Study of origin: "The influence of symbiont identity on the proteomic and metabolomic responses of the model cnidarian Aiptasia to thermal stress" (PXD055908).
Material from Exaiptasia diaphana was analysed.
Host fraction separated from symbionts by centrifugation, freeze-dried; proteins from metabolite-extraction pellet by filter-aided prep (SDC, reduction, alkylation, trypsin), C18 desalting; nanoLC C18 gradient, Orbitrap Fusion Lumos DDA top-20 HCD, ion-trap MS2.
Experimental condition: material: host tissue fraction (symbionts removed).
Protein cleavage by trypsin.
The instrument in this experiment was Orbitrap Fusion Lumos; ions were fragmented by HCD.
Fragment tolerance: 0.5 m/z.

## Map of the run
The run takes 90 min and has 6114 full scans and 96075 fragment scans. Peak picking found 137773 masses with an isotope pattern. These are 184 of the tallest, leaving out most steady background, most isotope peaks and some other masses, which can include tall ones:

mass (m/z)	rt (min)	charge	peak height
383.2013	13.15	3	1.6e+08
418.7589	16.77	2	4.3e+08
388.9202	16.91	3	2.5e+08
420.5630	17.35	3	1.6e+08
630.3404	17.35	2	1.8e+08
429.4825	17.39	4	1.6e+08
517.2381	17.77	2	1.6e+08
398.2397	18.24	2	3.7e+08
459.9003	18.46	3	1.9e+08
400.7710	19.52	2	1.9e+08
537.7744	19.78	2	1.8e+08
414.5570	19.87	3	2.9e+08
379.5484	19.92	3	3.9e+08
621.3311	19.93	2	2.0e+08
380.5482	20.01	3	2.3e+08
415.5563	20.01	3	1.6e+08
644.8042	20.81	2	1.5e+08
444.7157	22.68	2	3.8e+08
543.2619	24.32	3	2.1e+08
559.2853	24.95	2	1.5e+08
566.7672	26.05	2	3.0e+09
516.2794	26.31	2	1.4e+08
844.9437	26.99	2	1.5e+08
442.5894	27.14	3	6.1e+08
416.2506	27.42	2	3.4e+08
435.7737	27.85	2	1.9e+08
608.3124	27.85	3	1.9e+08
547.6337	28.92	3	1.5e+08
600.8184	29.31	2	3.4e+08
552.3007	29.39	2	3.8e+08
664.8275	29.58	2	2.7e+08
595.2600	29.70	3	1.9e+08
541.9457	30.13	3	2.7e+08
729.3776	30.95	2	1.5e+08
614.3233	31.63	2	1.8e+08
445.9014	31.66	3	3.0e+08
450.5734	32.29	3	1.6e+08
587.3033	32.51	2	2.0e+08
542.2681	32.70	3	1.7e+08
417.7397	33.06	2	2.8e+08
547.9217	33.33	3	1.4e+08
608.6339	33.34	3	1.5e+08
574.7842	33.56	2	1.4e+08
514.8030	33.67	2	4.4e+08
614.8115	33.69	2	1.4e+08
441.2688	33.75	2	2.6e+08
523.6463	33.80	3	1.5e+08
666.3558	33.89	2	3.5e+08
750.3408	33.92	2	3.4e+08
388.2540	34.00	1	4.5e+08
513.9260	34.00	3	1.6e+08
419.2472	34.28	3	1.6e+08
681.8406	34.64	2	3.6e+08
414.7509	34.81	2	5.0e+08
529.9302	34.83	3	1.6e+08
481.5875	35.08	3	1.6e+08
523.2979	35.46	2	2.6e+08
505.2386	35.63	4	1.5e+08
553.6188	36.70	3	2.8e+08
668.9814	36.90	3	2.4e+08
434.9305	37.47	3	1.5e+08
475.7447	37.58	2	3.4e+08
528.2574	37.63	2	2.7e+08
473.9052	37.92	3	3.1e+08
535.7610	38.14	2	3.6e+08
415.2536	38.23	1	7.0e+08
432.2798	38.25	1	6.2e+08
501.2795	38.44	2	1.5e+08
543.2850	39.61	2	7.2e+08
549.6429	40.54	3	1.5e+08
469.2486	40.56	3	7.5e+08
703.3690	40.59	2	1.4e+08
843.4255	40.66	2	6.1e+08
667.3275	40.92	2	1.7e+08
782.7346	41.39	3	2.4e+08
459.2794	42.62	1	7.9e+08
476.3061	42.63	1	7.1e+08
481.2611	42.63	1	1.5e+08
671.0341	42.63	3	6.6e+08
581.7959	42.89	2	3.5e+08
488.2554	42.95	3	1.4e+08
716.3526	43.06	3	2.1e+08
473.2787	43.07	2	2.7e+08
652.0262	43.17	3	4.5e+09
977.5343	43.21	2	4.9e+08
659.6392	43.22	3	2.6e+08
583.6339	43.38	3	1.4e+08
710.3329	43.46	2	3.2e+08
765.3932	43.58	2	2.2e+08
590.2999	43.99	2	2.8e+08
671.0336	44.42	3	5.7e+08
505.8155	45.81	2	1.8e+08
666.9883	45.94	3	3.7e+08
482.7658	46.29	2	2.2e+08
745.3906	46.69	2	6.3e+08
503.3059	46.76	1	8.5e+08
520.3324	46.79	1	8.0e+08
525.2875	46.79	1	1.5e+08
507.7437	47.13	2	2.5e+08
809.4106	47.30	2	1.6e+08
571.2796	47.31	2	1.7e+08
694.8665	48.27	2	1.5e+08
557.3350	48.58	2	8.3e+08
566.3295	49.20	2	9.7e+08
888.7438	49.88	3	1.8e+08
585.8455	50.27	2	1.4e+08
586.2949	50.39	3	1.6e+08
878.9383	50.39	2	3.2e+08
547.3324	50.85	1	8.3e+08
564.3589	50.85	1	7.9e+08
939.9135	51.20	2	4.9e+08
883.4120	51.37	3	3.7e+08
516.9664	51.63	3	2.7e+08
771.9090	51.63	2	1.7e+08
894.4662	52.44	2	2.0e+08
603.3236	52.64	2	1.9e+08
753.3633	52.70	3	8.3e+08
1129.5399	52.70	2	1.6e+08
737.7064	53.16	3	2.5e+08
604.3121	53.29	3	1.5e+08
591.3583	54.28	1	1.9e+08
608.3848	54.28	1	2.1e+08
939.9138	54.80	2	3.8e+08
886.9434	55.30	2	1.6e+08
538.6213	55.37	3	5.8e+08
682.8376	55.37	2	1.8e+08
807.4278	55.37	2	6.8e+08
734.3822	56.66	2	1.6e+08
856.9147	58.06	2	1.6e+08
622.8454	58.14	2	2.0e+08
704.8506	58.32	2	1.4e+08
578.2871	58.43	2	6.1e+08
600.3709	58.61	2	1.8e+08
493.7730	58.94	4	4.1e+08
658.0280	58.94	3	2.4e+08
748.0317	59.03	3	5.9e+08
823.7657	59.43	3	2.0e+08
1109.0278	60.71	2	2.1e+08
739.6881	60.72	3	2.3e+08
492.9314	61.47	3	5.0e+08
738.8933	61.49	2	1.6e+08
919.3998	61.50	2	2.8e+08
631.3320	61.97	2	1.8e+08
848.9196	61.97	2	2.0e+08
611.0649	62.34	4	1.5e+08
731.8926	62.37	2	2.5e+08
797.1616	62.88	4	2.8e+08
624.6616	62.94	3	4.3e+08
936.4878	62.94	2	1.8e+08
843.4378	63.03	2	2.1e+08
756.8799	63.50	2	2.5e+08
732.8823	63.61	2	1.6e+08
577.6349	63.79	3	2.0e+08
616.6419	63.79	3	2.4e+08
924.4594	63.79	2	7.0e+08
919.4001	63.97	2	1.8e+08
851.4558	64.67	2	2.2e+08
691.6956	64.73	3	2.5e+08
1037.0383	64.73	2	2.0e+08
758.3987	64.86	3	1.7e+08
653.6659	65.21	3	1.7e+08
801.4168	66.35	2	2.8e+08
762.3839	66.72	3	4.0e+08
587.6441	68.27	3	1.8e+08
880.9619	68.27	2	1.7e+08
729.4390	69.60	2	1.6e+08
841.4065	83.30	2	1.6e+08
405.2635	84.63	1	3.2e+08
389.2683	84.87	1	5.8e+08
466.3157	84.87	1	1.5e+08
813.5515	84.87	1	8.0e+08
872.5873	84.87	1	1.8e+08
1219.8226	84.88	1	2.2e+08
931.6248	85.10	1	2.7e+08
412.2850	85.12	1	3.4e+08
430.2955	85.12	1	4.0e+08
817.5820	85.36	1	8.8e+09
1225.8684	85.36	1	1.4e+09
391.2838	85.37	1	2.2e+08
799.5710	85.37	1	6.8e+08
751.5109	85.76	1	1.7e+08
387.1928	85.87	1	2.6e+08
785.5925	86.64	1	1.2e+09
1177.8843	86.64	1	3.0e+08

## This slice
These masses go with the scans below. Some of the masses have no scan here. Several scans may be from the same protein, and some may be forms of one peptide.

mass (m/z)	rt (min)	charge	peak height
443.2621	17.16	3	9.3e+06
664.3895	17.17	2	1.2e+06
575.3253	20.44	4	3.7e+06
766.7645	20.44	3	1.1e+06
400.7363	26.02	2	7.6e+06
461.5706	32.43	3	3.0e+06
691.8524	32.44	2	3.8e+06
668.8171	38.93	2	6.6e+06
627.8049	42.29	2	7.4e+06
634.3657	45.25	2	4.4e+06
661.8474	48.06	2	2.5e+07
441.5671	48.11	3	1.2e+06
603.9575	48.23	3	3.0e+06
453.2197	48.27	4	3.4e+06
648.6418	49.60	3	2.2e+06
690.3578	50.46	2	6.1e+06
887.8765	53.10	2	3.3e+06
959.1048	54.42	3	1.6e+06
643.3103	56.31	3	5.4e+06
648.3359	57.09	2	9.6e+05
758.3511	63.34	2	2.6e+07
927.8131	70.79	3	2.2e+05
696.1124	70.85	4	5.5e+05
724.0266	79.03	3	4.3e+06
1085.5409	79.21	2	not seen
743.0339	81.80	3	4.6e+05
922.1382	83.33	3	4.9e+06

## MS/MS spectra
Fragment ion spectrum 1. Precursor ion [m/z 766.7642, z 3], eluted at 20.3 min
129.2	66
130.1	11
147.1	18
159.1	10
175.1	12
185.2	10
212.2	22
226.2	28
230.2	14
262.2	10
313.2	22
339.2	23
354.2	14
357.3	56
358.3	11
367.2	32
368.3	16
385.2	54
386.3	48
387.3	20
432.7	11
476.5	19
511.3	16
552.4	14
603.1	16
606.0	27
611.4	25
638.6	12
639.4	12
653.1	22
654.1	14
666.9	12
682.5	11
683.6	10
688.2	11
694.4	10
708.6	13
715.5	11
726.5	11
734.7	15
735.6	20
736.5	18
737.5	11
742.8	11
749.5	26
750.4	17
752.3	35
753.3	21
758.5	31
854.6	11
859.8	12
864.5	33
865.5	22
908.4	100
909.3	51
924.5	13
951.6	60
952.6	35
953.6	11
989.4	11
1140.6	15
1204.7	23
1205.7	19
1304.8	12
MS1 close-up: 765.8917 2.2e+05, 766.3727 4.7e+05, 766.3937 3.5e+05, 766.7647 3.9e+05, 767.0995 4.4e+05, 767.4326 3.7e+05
Peak assignments: {"y1": 147.1, "y4": 386.3, "y6": 611.4, "y7": 682.5, "y9": 854.6, "y10": 951.6, "y14": 1304.8, "y14 2+": 653.1, "y16 2+": 752.3, "y18 2+": 859.8, "y19 2+": 908.4, "y19 3+": 606.0, "b4": 385.2, "y1-H2O": 129.2, "b4-H2O": 367.2, "y15-H2O 2+ or b22 3+": 694.4, "y10 13C": 952.6}
Possible peptides:
#1 [Gln->pyro-Glu]-QSSVVPSKPTPGAKPTAAPKPAAK: 99%

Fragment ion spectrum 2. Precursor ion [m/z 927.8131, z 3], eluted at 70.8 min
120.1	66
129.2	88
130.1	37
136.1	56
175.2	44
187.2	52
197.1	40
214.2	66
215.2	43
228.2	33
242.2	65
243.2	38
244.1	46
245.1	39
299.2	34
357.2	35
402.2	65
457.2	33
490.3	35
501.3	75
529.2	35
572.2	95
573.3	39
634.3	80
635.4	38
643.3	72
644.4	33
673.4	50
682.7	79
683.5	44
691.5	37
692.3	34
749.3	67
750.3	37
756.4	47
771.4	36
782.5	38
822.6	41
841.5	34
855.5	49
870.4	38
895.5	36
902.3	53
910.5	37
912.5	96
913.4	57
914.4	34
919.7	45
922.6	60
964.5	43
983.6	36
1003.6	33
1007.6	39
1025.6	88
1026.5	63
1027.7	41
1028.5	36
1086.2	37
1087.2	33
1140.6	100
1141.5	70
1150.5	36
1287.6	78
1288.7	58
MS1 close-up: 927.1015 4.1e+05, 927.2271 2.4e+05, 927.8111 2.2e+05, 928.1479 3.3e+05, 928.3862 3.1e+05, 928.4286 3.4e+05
Peak assignments: {"y1": 175.2, "y6": 634.3, "y7": 749.3, "y10": 1140.6, "y11": 1287.6, "y14 2+": 822.6, "b2": 242.2, "b7": 841.5, "b12 2+": 691.5, "a2": 214.2, "y8 or b8": 912.5, "y9 or b9": 1025.6, "imm F": 120.1, "imm Y": 136.1, "y6 13C": 635.4, "y7 13C": 750.3, "y10 13C": 1141.5, "y11 13C": 1288.7}
Possible peptides:
#1 QLIEKDNALLKDIFDLYDTTGAER: 99%

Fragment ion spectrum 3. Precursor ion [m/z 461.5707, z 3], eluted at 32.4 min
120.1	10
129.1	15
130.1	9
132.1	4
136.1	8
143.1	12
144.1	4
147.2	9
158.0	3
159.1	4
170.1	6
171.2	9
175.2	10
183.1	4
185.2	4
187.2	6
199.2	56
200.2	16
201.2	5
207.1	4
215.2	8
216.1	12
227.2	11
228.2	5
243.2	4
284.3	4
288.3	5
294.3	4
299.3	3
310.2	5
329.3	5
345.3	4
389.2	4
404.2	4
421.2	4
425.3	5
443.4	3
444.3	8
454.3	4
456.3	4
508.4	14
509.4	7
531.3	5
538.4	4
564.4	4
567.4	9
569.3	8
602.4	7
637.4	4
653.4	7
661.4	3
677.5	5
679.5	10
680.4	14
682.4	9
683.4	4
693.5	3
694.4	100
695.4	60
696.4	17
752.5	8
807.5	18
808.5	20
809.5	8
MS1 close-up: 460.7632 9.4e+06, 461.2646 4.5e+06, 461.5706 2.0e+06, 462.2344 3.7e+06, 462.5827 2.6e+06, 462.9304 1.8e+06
Peak assignments: {"y1": 147.2, "y2": 294.3, "y3": 454.3, "y4": 569.3, "y5": 682.4, "b5": 531.3, "b6": 602.4, "y1-H2O": 129.1, "imm F": 120.1, "y5 13C": 683.4}
Possible peptides:
#1 KVSSEAVIDC[Carbamidomethyl]FK: 90%

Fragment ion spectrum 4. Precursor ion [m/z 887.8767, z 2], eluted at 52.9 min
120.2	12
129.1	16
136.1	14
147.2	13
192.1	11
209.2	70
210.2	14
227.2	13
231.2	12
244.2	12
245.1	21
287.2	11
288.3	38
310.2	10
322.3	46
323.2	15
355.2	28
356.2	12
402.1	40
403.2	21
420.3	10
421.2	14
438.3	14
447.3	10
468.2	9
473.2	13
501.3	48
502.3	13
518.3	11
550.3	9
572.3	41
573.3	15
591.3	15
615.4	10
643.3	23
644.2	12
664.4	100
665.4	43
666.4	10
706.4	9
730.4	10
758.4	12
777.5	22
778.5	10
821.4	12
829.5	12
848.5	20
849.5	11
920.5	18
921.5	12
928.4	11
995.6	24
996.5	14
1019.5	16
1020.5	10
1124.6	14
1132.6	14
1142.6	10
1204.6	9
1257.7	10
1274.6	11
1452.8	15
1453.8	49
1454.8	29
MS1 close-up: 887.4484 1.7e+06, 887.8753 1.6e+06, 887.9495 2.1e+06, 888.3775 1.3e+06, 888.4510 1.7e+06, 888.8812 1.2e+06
Peak assignments: {"y1": 147.2, "y2": 310.2, "y3": 438.3, "y5": 664.4, "y6": 777.5, "y7": 848.5, "y8": 995.6, "y9": 1124.6, "b2": 231.2, "b3": 288.3, "b4": 403.2, "y1-H2O": 129.1, "y3-H2O": 420.3, "y3-NH3": 421.2, "b5 or y4-NH3": 550.3, "imm F": 120.2, "imm Y": 136.1, "y5 13C": 665.4, "y6 13C": 778.5, "y7 13C": 849.5, "y8 13C": 996.5}
Possible peptides:
#1 DDGDM[Oxidation]TEFALPEQYK: 99%

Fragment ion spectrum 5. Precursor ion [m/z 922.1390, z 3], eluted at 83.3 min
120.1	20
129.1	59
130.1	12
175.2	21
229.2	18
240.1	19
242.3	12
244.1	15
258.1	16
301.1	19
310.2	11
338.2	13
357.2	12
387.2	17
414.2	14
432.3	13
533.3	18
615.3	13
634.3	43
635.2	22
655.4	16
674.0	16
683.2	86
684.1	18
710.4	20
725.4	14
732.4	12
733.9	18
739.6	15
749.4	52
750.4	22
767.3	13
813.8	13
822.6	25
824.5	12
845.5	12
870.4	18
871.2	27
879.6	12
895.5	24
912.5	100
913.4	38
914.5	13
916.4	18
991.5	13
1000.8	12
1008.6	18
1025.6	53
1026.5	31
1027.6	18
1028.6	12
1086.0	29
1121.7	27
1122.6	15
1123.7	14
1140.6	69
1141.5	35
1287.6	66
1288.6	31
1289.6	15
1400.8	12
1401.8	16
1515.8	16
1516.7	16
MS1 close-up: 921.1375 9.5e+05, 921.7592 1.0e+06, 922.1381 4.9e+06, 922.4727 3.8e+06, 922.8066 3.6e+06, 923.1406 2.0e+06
Relative to scan 2, the neutral mass is about 17.02 Da lighter. The peaks in common include scan 2's y1, y6, y7, y10, y11 and y14 2+. Moved by the same mass, divided by the ion's charge: scan 2's b7 to 824.5, b12 2+ to 683.2.
Peak assignments: {"y1": 175.2, "y4": 432.3, "y5": 533.3, "y6": 634.3, "y7": 749.4, "y8": 912.5, "y9": 1025.6, "y10": 1140.6, "y11": 1287.6, "y12": 1400.8, "y13": 1515.8, "y14 2+": 822.6, "b3": 338.2, "b6": 710.4, "b7": 824.5, "b8": 895.5, "b10": 1121.7, "b12 2+": 683.2, "b13 2+": 739.6, "y3-H2O": 357.2, "y4-H2O": 414.2, "y7-NH3": 732.4, "b9-NH3": 991.5, "b12-H2O 2+": 674.0, "a3": 310.2, "b9 or b17 2+": 1008.6, "prec-H2O 3+": 916.4, "imm F": 120.1, "y6 13C": 635.2, "y7 13C": 750.4, "y8 13C": 913.4, "y9 13C": 1026.5, "b10 13C": 1122.6, "y10 13C": 1141.5, "y11 13C": 1288.6, "y13 13C": 1516.7}
Possible peptides:
#1 [Gln->pyro-Glu]-QLIEKDNALLKDIFDLYDTTGAER: 99%

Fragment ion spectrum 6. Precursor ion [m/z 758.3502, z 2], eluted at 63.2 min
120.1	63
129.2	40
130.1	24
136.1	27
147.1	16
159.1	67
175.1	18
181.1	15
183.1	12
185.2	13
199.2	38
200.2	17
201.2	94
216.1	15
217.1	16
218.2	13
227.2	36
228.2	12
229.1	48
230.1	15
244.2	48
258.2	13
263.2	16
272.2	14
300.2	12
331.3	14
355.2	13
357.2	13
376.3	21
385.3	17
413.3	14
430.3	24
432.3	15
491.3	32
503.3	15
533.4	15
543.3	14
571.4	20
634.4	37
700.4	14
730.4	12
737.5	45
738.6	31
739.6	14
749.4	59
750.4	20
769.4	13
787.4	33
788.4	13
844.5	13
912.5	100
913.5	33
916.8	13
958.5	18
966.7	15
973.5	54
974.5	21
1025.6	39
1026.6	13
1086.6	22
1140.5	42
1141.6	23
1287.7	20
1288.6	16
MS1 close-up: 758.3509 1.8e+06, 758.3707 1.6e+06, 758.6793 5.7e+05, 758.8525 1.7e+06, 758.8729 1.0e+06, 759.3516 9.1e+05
Relative to scan 2, the neutral mass is about 1265.73 Da lighter. Recurring here: scan 2's y1, y6, y10 and y11.
Peak assignments: {"y1": 175.1, "y4": 432.3, "y5": 533.4, "y6": 634.4, "y8": 912.5, "y9": 1025.6, "y10": 1140.5, "y11": 1287.7, "b2": 229.1, "b3": 376.3, "b4": 491.3, "b10": 1141.6, "y3-H2O": 357.2, "a2": 201.2, "imm F": 120.1, "imm Y": 136.1, "y8 13C": 913.5, "y9 13C": 1026.6, "y11 13C": 1288.6}
Possible peptides:
#1 DIFDLYDTTGAER: 99%

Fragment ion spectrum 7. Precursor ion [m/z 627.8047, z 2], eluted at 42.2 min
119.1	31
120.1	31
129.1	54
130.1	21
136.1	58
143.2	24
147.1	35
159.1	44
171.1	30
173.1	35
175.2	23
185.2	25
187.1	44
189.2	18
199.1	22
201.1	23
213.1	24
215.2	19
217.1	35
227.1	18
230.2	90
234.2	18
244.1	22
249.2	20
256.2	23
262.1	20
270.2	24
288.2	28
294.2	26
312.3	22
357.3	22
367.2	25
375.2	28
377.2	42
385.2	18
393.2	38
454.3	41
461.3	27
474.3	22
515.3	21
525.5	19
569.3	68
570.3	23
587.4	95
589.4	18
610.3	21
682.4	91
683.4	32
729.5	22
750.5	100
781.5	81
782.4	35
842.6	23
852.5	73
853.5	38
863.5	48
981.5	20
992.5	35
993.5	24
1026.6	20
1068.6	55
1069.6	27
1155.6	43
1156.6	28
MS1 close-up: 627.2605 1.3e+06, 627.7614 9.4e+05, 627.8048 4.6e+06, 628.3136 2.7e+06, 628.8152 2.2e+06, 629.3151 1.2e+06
Against scan 3, the neutral mass is about 128.10 Da lighter. The peaks in common include that scan's y1, y2, y3, y4 and y5. Moved by the same mass: that scan's b6 to 474.3 (b5 here).
Peak assignments: {"y1": 147.1, "y2": 294.2, "y3": 454.3, "y4": 569.3, "y5": 682.4, "y6": 781.5, "y7": 852.5, "y8": 981.5, "y9": 1068.6, "y10": 1155.6, "b2": 187.1, "b5": 474.3, "y1-H2O": 129.1, "b3-H2O": 256.2, "b4-H2O": 385.2, "a2": 159.1, "a4": 375.2, "imm F": 120.1, "y4 13C": 570.3, "y5 13C": 683.4, "y6 13C": 782.4, "y7 13C": 853.5, "y9 13C": 1069.6, "y10 13C": 1156.6}
Possible peptides:
#1 VSSEAVIDC[Carbamidomethyl]FK: 99%

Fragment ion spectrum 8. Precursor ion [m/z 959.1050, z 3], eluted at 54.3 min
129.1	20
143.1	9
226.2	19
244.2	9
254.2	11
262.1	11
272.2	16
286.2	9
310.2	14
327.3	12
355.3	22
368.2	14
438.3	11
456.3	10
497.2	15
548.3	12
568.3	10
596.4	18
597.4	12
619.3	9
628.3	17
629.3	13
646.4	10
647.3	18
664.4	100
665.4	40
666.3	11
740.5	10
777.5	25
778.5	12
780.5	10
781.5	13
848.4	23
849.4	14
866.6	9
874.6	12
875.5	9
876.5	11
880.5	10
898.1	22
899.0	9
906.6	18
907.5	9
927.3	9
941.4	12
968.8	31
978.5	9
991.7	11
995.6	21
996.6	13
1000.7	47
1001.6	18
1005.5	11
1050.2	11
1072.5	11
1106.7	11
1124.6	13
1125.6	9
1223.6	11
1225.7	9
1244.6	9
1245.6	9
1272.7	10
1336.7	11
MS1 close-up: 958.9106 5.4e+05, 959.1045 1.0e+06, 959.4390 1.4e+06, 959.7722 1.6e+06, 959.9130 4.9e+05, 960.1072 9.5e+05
Compared with scan 4, the neutral mass is about 1100.55 Da heavier. The peaks in common include that scan's y2, y3, y5, y6, y8 and y9.
Peak assignments: {"y2": 310.2, "y3": 438.3, "y5": 664.4, "y6": 777.5, "y8": 995.6, "y9": 1124.6, "y10": 1225.7, "y17 2+": 1000.7, "y8-NH3": 978.5, "y17-H2O 2+": 991.7, "b3-H2O": 286.2, "b18-H2O 2+": 1005.5, "b6-H2O or y5-H2O": 646.4, "b6-NH3 or y5-NH3": 647.3, "y7 or a8": 848.4, "b8 or b16 2+": 876.5, "y18 2+ or b19 2+": 1050.2, "y19 2+ or b20 2+": 1106.7, "y5 13C": 665.4, "y6 13C": 778.5, "y8 13C": 996.6, "y9 13C": 1125.6}
Possible peptides:
#1 SSEM[Oxidation]NVLVPKDDGDM[Oxidation]TEFALPEQYK: 99%

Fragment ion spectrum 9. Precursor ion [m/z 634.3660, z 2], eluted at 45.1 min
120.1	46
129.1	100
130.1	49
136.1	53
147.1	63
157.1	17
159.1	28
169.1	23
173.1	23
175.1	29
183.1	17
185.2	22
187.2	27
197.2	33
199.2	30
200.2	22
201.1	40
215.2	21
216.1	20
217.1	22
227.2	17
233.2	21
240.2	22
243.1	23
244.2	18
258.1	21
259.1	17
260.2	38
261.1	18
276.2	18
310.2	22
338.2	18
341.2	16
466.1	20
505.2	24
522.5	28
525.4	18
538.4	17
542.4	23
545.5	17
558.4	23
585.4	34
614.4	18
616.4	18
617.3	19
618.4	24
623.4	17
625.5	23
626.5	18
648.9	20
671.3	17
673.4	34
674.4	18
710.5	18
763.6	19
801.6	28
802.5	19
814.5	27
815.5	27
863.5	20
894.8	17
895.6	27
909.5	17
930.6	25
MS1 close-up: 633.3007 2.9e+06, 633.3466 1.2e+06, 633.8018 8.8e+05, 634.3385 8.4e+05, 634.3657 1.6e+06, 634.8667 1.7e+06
Against scan 5, this peptide measures about 1496.68 Da lighter. The peaks in common include that scan's b3, b6 and b8.
Peak assignments: {"y1": 147.1, "y2": 260.2, "y5": 558.4, "y6": 673.4, "y7": 801.6, "y8": 930.6, "y9 2+": 522.5, "b3": 338.2, "b6": 710.5, "b8": 895.6, "y1-H2O": 129.1, "a2": 197.2, "a3": 310.2, "prec-H2O 2+": 625.5, "y6 13C": 674.4}
Possible peptides:
#1 [Gln->pyro-Glu]-QLIEKDNALLK: 99%

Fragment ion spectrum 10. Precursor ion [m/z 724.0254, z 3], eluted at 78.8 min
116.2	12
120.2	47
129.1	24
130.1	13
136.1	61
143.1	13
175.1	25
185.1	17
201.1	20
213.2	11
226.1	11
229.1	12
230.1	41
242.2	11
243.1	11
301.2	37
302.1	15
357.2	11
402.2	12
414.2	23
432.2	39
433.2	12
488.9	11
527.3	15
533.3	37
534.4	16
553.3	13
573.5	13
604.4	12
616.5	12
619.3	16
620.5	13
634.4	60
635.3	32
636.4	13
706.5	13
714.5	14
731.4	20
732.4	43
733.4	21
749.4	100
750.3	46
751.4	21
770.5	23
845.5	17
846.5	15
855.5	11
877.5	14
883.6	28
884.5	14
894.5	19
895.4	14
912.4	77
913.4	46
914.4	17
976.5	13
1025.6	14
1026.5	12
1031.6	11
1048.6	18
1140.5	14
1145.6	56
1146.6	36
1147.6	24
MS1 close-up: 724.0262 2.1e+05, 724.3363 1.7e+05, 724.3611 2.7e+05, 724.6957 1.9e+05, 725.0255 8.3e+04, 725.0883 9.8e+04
Against scan 2, this peptide measures about 611.36 Da lighter. The peaks in common include that scan's y1, y6, y7 and y10. Shifted by that mass: scan 2's b7 to 230.1 (b2 here).
Peak assignments: {"y1": 175.1, "y4": 432.2, "y5": 533.3, "y6": 634.4, "y7": 749.4, "y8": 912.4, "y9": 1025.6, "y10": 1140.5, "b2": 230.1, "b3": 301.2, "b4": 414.2, "b5": 527.3, "b7": 770.5, "b8": 883.6, "b10": 1145.6, "b10 2+": 573.5, "y3-H2O": 357.2, "y7-H2O": 731.4, "y8-H2O": 894.5, "a8": 855.5, "imm F": 120.2, "imm Y": 136.1, "y4 13C": 433.2, "y5 13C": 534.4, "y6 13C": 635.3, "y7 13C": 750.3, "b8 13C": 884.5, "y8 13C": 913.4, "b10 13C": 1146.6}
Possible peptides:
#1 DNALLKDIFDLYDTTGAER: 99%

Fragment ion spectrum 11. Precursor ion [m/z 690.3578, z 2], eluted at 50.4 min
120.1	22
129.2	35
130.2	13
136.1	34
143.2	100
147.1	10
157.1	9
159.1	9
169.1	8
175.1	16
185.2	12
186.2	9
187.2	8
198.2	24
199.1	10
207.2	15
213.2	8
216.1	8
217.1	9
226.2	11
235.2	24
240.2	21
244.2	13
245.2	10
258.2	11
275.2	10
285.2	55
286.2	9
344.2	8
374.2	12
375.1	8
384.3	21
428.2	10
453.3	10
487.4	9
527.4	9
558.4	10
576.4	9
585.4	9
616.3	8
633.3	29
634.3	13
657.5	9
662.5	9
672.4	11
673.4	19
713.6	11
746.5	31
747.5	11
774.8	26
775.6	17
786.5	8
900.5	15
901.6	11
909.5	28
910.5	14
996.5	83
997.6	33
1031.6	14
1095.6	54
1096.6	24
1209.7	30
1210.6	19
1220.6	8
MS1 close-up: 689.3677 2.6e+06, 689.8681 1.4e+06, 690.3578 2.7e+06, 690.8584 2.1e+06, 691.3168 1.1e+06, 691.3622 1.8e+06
Peak assignments: {"y1": 175.1, "y4": 576.4, "y5": 633.3, "y6": 746.5, "y7": 909.5, "y8": 996.5, "y9": 1095.6, "y10": 1209.7, "b2": 285.2, "b3": 384.3, "y1-H2O": 157.1, "y4-H2O": 558.4, "b4-H2O": 453.3, "b7-H2O": 786.5, "a1": 143.2, "b5-H2O or y5-NH3": 616.3, "imm Y": 136.1, "y7 13C": 910.5, "y8 13C": 997.6, "y9 13C": 1096.6, "y10 13C": 1210.6}
Possible peptides:
#1 [Carbamidomethyl]-INVSYLGQC[Carbamidomethyl]LR: 85%

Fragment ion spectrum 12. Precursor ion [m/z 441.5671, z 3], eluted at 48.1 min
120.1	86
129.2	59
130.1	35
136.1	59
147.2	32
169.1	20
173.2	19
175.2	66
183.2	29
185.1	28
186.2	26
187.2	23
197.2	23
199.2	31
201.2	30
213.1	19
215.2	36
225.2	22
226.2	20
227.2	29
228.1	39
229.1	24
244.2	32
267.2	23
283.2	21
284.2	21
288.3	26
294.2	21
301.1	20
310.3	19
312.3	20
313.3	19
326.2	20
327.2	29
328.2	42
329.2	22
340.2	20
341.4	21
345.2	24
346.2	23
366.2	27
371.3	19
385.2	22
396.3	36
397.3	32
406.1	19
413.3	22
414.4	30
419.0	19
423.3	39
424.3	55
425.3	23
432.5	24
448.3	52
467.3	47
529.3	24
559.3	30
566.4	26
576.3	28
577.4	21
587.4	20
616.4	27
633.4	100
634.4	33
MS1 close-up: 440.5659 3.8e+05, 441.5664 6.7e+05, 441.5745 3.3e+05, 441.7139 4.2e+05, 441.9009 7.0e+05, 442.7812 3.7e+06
Against scan 11, the neutral mass is about 57.02 Da lighter. Recurring here: that scan's y1, y4 and y5. Shifted by that mass: scan 11's b2 to 228.1, b3 to 327.2.
Peak assignments: {"y1": 175.2, "y2": 288.3, "y3": 448.3, "y4": 576.3, "y5": 633.4, "b2": 228.1, "b3": 327.2, "b4": 414.4, "b3-NH3": 310.3, "y4-NH3 or b5-H2O": 559.3, "imm Y": 136.1, "y5 13C": 634.4}
Possible peptides:
#1 INVSYLGQC[Carbamidomethyl]LR: 99%

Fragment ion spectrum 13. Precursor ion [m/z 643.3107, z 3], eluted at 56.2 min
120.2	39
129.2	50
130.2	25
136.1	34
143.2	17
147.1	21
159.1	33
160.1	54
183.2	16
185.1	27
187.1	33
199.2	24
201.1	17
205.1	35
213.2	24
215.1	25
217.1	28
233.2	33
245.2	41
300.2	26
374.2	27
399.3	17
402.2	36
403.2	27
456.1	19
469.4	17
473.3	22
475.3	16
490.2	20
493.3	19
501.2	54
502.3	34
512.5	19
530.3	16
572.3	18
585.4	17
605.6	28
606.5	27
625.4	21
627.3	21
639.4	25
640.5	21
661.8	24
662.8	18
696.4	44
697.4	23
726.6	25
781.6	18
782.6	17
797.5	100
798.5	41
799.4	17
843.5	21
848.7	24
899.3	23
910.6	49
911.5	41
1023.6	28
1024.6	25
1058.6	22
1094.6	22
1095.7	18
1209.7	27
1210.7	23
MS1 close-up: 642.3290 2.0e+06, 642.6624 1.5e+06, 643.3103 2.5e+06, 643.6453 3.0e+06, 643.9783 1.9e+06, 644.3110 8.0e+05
Peak assignments: {"y4": 502.3, "y5": 639.4, "y6": 696.4, "y7": 797.5, "y7 2+": 399.3, "y8": 910.6, "y8 2+": 456.1, "y9": 1023.6, "y9 2+": 512.5, "y10": 1094.6, "y11": 1209.7, "y11 2+": 605.6, "y12 2+": 661.8, "y13 2+": 726.6, "y15 2+": 848.7, "y16 2+": 899.3, "b2": 233.2, "b2-H2O": 215.1, "a2": 205.1, "y6 13C": 697.4, "y7 13C": 798.5, "y10 13C": 1095.7, "y11 13C": 1210.7}
Possible peptides:
#1 MTDEEIDALITGHVNNR: 99%

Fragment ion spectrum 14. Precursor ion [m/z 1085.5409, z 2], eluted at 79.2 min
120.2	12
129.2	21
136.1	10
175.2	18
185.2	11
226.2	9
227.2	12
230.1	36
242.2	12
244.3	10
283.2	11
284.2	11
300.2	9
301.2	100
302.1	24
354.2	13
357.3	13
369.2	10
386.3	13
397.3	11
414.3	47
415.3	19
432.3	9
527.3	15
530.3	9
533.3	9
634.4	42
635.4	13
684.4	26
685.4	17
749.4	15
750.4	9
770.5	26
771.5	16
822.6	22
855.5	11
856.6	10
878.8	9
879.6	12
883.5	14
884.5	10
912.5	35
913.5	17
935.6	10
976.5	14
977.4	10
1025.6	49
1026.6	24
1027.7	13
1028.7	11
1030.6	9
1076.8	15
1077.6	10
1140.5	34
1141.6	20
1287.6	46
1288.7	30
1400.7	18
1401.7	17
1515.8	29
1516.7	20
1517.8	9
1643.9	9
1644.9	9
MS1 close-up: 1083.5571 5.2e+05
Same neutral mass as scan 10, in a different charge state and at about the same time. The peaks in common include scan 10's y1, y4, y5, y6, y7, y8, y9 and y10.
Peak assignments: {"y1": 175.2, "y4": 432.3, "y5": 533.3, "y6": 634.4, "y7": 749.4, "y8": 912.5, "y9": 1025.6, "y10": 1140.5, "y11": 1287.6, "y12": 1400.7, "y13": 1515.8, "y14": 1643.9, "y14 2+": 822.6, "y16 2+": 935.6, "b2": 230.1, "b3": 301.2, "b4": 414.3, "b5": 527.3, "b7": 770.5, "b8": 883.5, "b9": 1030.6, "y3-H2O": 357.3, "b3-H2O": 283.2, "b3-NH3": 284.2, "b4-NH3": 397.3, "a4": 386.3, "a8": 855.5, "prec-H2O 2+": 1076.8, "imm F": 120.2, "imm Y": 136.1, "y6 13C": 635.4, "y7 13C": 750.4, "b7 13C": 771.5, "b8 13C": 884.5, "y8 13C": 913.5, "y9 13C": 1026.6, "y10 13C": 1141.6, "y11 13C": 1288.7, "y12 13C": 1401.7, "y13 13C": 1516.7, "y14 13C": 1644.9}
Possible peptides:
#1 DNALLKDIFDLYDTTGAER: 99%

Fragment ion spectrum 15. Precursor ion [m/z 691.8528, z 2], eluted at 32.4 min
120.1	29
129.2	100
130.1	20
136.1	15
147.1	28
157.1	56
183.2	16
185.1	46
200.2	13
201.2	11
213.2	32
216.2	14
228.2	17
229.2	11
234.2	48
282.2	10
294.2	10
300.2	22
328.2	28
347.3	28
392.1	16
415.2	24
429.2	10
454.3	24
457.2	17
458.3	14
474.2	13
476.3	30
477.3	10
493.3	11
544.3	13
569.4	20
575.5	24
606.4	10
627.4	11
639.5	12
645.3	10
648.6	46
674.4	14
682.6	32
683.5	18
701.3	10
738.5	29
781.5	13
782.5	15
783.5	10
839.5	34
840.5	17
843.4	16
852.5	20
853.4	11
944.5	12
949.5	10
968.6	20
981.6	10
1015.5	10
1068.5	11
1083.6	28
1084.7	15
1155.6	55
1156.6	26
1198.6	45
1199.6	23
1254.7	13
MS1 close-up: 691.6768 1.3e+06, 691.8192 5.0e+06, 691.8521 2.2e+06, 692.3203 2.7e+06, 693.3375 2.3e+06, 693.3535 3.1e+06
The same neutral mass as scan 3, at another charge and at about the same time. Shared peaks include that scan's y1, y2, y3 and y4.
Peak assignments: {"y1": 147.1, "y2": 294.2, "y3": 454.3, "y4": 569.4, "y6": 781.5, "y7": 852.5, "y8": 981.6, "y9": 1068.5, "y10": 1155.6, "y11": 1254.7, "b2": 228.2, "b7": 701.3, "y1-H2O": 129.2, "a2": 200.2, "imm F": 120.1, "y7 13C": 853.4, "y10 13C": 1156.6}
Possible peptides:
#1 KVSSEAVIDC[Carbamidomethyl]FK: 99%

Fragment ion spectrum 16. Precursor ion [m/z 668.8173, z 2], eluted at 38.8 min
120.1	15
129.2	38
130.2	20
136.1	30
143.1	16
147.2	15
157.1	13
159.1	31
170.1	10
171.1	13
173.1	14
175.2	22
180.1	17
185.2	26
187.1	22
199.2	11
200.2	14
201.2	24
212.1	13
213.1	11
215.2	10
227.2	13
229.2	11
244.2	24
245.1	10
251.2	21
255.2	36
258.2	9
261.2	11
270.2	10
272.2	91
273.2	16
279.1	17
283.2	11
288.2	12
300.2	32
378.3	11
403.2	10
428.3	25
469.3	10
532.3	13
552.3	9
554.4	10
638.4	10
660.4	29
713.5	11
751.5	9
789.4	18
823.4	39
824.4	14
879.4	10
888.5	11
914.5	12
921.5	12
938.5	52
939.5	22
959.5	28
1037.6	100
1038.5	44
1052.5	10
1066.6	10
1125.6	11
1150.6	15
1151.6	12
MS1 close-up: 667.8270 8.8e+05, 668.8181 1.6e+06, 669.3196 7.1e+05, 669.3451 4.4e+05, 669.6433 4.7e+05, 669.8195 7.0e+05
Peak assignments: {"y1": 175.2, "y3": 403.2, "y4": 532.3, "y5": 660.4, "y6": 823.4, "y7": 938.5, "y8": 1037.6, "y9": 1150.6, "b2": 300.2, "a2": 272.2, "imm Y": 136.1, "y6 13C": 824.4, "y7 13C": 939.5, "y8 13C": 1038.5, "y9 13C": 1151.6}
Possible peptides:
#1 WIVDYQENNR: 99%

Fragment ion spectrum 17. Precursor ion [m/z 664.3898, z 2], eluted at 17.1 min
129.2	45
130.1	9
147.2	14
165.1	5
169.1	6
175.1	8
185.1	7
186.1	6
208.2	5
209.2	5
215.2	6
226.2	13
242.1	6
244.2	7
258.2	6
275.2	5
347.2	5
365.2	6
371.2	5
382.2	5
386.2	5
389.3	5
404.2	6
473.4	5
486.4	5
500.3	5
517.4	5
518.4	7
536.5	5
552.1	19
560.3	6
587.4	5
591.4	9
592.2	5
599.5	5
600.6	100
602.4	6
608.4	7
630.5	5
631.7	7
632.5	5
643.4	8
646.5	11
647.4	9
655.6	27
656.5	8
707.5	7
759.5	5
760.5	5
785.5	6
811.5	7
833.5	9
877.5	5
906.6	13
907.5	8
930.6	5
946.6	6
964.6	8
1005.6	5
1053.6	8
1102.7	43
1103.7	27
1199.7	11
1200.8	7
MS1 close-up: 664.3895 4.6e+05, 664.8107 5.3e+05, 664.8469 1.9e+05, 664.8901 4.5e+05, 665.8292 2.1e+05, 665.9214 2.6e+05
Peak assignments: {"y1": 147.2, "y2": 275.2, "y4": 389.3, "y5": 517.4, "y6": 630.5, "y7": 759.5, "y8": 906.6, "y9": 1005.6, "y10": 1102.7, "y10 2+": 552.1, "y11": 1199.7, "y11 2+": 600.6, "b2": 226.2, "b7": 811.5, "b10": 1053.6, "y1-H2O": 129.2, "y2-NH3": 258.2, "y5-NH3": 500.3, "b2-H2O": 208.2, "b2-NH3": 209.2, "b11 2+ or y11-H2O 2+": 591.4, "prec-H2O 2+": 655.6, "y8 13C": 907.5, "y10 13C": 1103.7, "y11 13C": 1200.8}
Possible peptides:
#1 KPPVFELQGGKK: 99%

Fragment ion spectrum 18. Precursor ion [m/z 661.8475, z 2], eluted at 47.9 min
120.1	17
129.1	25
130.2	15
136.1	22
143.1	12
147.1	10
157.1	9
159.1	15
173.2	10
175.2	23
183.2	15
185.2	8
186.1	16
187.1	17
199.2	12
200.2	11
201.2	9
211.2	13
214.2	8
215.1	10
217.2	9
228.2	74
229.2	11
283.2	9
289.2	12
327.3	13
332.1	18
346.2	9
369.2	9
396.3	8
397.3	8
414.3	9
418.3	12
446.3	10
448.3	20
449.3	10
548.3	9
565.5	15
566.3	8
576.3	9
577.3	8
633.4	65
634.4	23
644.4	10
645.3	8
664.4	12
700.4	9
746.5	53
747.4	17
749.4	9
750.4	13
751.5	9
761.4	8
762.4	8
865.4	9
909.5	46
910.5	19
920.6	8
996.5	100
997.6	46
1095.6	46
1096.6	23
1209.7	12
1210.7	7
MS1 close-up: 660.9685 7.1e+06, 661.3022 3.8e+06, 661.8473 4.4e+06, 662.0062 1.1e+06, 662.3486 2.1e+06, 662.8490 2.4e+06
The same neutral mass as scan 12, at another charge and at about the same time. The peaks in common include that scan's b2, b3, b4, y1, y3, y4 and y5.
Peak assignments: {"y1": 175.2, "y3": 448.3, "y4": 576.3, "y5": 633.4, "y6": 746.5, "y7": 909.5, "y8": 996.5, "y9": 1095.6, "y10": 1209.7, "b2": 228.2, "b3": 327.3, "b4": 414.3, "y1-H2O": 157.1, "b2-NH3": 211.2, "b4-H2O": 396.3, "b4-NH3": 397.3, "imm Y": 136.1, "y5 13C": 634.4, "y7 13C": 910.5, "y8 13C": 997.6, "y9 13C": 1096.6, "y10 13C": 1210.7}
Possible peptides:
#1 INVSYLGQC[Carbamidomethyl]LR: 99%

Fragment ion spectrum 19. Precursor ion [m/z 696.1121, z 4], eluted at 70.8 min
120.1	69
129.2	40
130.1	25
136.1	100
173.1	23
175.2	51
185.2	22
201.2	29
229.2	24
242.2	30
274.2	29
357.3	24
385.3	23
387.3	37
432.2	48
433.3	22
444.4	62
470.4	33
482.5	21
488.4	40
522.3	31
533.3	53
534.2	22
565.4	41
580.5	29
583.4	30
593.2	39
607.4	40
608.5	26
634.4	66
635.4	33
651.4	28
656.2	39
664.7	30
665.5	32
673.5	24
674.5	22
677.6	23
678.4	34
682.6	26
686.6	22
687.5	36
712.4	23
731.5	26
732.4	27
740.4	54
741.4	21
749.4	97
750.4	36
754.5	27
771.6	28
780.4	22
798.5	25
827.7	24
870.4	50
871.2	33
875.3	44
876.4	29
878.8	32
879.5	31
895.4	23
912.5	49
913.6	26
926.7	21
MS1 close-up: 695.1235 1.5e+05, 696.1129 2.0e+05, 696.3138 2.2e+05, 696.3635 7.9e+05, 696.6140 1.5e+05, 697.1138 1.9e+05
Same neutral mass as scan 2, at another charge and at about the same time. Shared peaks include scan 2's b2, y1, y6 and y7.
Peak assignments: {"y1": 175.2, "y4": 432.2, "y5": 533.3, "y6": 634.4, "y7": 749.4, "b2": 242.2, "y3-H2O": 357.3, "y7-H2O": 731.5, "y7-NH3": 732.4, "b12-H2O 2+": 682.6, "y15 2+ or b15 2+": 878.8, "y8-NH3 or b8-NH3": 895.4, "b8 or y8": 912.5, "b16-H2O 2+ or y16-H2O 2+": 926.7, "imm F": 120.1, "imm Y": 136.1, "y5 13C": 534.2, "y6 13C": 635.4, "y7 13C": 750.4}
Possible peptides:
#1 QLIEKDNALLKDIFDLYDTTGAER: 90%

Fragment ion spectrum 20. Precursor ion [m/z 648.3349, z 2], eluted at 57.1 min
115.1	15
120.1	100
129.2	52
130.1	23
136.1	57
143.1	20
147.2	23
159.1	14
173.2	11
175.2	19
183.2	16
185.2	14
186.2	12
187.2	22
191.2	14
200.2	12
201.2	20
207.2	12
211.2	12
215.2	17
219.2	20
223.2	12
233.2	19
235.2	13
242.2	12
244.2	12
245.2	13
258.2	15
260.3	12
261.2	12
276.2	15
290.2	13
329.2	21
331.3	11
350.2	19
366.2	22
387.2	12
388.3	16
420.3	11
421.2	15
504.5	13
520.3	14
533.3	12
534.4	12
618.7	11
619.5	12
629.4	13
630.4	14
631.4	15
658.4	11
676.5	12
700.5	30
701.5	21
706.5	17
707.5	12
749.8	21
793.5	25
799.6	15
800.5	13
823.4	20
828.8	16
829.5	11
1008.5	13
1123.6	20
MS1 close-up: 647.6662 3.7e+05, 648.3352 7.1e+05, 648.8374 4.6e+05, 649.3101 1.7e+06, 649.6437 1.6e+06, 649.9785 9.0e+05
Peak assignments: {"y1": 147.2, "y2": 260.3, "y3": 331.3, "y4": 388.3, "y7": 629.4, "y8": 700.5, "y9": 799.6, "b3": 366.2, "y1-H2O": 129.2, "y2-H2O": 242.2, "b2-H2O": 233.2, "a2": 223.2}
Possible peptides:
#1 YSDMVAAAVGALK: 99%

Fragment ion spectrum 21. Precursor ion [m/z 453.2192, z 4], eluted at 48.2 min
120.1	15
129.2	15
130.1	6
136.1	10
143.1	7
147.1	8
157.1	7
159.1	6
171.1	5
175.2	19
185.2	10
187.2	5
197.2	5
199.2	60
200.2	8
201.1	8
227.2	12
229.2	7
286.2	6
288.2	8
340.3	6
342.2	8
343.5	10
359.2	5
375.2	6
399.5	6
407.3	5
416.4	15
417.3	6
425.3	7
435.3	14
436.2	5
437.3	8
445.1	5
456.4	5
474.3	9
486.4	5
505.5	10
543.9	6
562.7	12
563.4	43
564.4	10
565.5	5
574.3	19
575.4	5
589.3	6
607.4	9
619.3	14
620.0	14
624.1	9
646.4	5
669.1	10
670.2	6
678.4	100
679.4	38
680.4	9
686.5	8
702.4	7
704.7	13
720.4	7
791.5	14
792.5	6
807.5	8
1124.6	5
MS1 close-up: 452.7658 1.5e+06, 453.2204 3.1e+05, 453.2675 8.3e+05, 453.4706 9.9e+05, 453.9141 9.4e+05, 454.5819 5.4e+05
Relative to scan 7, the neutral mass is about 555.25 Da heavier. The peaks in common include scan 7's b2 and b5. Shifted by that mass: that scan's y1 to 702.4 (y5 here), y4 to 1124.6 (y8 here).
Peak assignments: {"y1": 175.2, "y3": 437.3, "y4": 574.3, "y5": 702.4, "y6 2+": 425.3, "y7 2+": 505.5, "y8": 1124.6, "y8 2+": 562.7, "y10 2+": 669.1, "y11 2+": 704.7, "b2": 187.2, "b5": 474.3, "b7": 686.5, "b7 2+": 343.5, "y1-H2O": 157.1, "b5-H2O": 456.4, "b12-H2O 2+": 678.4, "a2": 159.1, "a4": 375.2, "imm F": 120.1, "y4 13C": 575.4}
Possible peptides:
#1 VSSEAVIDC[Carbamidomethyl]FKHFDR: 99%

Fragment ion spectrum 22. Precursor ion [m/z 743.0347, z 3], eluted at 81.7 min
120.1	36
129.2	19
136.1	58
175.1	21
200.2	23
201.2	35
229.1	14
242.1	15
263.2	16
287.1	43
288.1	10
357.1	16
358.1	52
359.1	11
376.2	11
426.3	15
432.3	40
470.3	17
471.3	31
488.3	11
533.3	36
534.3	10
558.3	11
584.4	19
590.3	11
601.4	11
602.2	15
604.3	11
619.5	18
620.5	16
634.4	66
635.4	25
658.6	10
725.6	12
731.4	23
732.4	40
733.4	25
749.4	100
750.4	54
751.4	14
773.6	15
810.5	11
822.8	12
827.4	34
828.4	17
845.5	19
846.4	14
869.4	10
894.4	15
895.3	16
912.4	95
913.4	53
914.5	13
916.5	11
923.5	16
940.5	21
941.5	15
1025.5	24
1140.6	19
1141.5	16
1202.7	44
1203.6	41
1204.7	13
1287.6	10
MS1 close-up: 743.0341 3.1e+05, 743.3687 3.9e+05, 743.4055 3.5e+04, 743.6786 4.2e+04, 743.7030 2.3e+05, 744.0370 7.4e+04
Relative to scan 14, this peptide measures about 57.02 Da heavier. Shared peaks include that scan's y5, y6, y7, y8, y9, y10, y11 and y14 2+. Moved by the same mass: scan 14's b2 to 287.1, b3 to 358.1, b4 to 471.3, b5 to 584.4, b7 to 827.4.
Peak assignments: {"y1": 175.1, "y4": 432.3, "y5": 533.3, "y6": 634.4, "y7": 749.4, "y8": 912.4, "y9": 1025.5, "y10": 1140.6, "y11": 1287.6, "y14 2+": 822.8, "b2": 287.1, "b3": 358.1, "b4": 471.3, "b5": 584.4, "b7": 827.4, "b8": 940.5, "b10": 1202.7, "b10 2+": 602.2, "b11 2+": 658.6, "y8-H2O": 894.4, "b7-NH3": 810.5, "b8-NH3": 923.5, "y3-H2O or b6 2+": 357.1, "imm F": 120.1, "imm Y": 136.1, "b3 13C": 359.1, "y5 13C": 534.3, "y6 13C": 635.4, "y7 13C": 750.4, "b7 13C": 828.4, "y8 13C": 913.4, "b8 13C": 941.5, "y10 13C": 1141.5, "b10 13C": 1203.6}
Possible peptides:
#1 [Carbamidomethyl]-DNALLKDIFDLYDTTGAER: 65%
#2 D[Carbamidomethyl]NALLKDIFDLYDTTGAER: 5%
The peaks do not settle the modification site.

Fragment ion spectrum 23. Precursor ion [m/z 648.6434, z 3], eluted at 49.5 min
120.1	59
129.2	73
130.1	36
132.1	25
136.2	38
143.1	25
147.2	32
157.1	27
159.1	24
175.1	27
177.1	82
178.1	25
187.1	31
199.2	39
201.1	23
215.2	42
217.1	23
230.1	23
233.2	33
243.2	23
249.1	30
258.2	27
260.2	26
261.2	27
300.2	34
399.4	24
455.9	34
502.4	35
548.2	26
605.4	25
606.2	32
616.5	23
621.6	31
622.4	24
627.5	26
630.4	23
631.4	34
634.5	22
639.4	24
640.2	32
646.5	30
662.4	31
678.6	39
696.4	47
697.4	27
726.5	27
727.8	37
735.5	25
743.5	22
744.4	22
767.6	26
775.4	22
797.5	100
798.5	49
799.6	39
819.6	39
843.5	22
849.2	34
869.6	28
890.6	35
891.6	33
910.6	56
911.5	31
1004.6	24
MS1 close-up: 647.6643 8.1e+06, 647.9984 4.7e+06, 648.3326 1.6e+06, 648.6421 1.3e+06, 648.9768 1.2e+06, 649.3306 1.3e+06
Compared with scan 13, this peptide measures about 16.00 Da heavier. Recurring here: scan 13's y5, y6, y7, y7 2+, y8, y8 2+, y11 2+ and y13 2+. Shifted by that mass: scan 13's b2 to 249.1.
Peak assignments: {"y1": 175.1, "y4": 502.4, "y5": 639.4, "y6": 696.4, "y7": 797.5, "y7 2+": 399.4, "y8": 910.6, "y8 2+": 455.9, "y10 2+": 548.2, "y11 2+": 605.4, "y13 2+": 726.5, "b2": 249.1, "b6": 735.5, "a1": 120.1, "y6 13C": 697.4, "y7 13C": 798.5, "y8 13C": 911.5}
Possible peptides:
#1 M[Oxidation]TDEEIDALITGHVNNR: 99%

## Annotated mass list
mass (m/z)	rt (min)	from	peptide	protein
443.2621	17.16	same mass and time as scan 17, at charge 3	KPPVFELQGGKK	Adenylyl cyclase-associated protein (A0A913XY35)
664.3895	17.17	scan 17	KPPVFELQGGKK	Adenylyl cyclase-associated protein (A0A913XY35)
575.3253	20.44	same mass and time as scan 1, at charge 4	[Gln->pyro-Glu]-QSSVVPSKPTPGAKPTAAPKPAAK	Adenylyl cyclase-associated protein (A0A913XY35)
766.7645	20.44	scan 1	[Gln->pyro-Glu]-QSSVVPSKPTPGAKPTAAPKPAAK	Adenylyl cyclase-associated protein (A0A913XY35)
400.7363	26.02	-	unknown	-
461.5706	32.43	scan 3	KVSSEAVIDC[Carbamidomethyl]FK	EF-hand domain-containing protein (A0A913XLK2)
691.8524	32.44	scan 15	KVSSEAVIDC[Carbamidomethyl]FK	EF-hand domain-containing protein (A0A913XLK2)
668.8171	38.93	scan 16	WIVDYQENNR	Adenylyl cyclase-associated protein (A0A913XY35)
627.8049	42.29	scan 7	VSSEAVIDC[Carbamidomethyl]FK	EF-hand domain-containing protein (A0A913XLK2)
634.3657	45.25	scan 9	[Gln->pyro-Glu]-QLIEKDNALLK	EF-hand domain-containing protein (A0A913XLK2)
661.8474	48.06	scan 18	INVSYLGQC[Carbamidomethyl]LR	EF-hand domain-containing protein (A0A913XLK2)
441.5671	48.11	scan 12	INVSYLGQC[Carbamidomethyl]LR	EF-hand domain-containing protein (A0A913XLK2)
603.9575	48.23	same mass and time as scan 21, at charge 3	VSSEAVIDC[Carbamidomethyl]FKHFDR	EF-hand domain-containing protein (A0A913XLK2)
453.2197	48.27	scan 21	VSSEAVIDC[Carbamidomethyl]FKHFDR	EF-hand domain-containing protein (A0A913XLK2)
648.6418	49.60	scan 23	M[Oxidation]TDEEIDALITGHVNNR	EF-hand domain-containing protein (A0A913XLK2)
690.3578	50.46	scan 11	[Carbamidomethyl]-INVSYLGQC[Carbamidomethyl]LR	EF-hand domain-containing protein (A0A913XLK2)
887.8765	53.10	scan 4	DDGDM[Oxidation]TEFALPEQYK	Adenylyl cyclase-associated protein (A0A913XY35)
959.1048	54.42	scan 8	SSEM[Oxidation]NVLVPKDDGDM[Oxidation]TEFALPEQYK	Adenylyl cyclase-associated protein (A0A913XY35)
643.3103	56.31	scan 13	MTDEEIDALITGHVNNR	EF-hand domain-containing protein (A0A913XLK2)
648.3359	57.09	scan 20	YSDMVAAAVGALK	H15 domain-containing protein (A0A913YBB1)
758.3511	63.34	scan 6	DIFDLYDTTGAER	EF-hand domain-containing protein (A0A913XLK2)
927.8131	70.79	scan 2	QLIEKDNALLKDIFDLYDTTGAER	EF-hand domain-containing protein (A0A913XLK2)
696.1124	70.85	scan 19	QLIEKDNALLKDIFDLYDTTGAER	EF-hand domain-containing protein (A0A913XLK2)
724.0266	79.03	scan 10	DNALLKDIFDLYDTTGAER	EF-hand domain-containing protein (A0A913XLK2)
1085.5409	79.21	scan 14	DNALLKDIFDLYDTTGAER	EF-hand domain-containing protein (A0A913XLK2)
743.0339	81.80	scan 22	[Carbamidomethyl]-DNALLKDIFDLYDTTGAER (uncertain)	EF-hand domain-containing protein (A0A913XLK2), if the peptide is right
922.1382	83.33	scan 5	[Gln->pyro-Glu]-QLIEKDNALLKDIFDLYDTTGAER	EF-hand domain-containing protein (A0A913XLK2)

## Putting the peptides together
- Scans 1, 4, 8, 16 and 17: 5 peptides of Adenylyl cyclase-associated protein (A0A913XY35). These scans cover residues 256-301 and 396-420 of its 435 residues.
- Scans 2, 3, 5, 6, 7, 9, 10, 11, 12, 13, 14, 15, 18, 19, 21 and 23: 9 peptides of EF-hand domain-containing protein (A0A913XLK2). These scans cover residues 5-39, 84-99 and 121-137 of its 154 residues. Scan 22 may belong here too.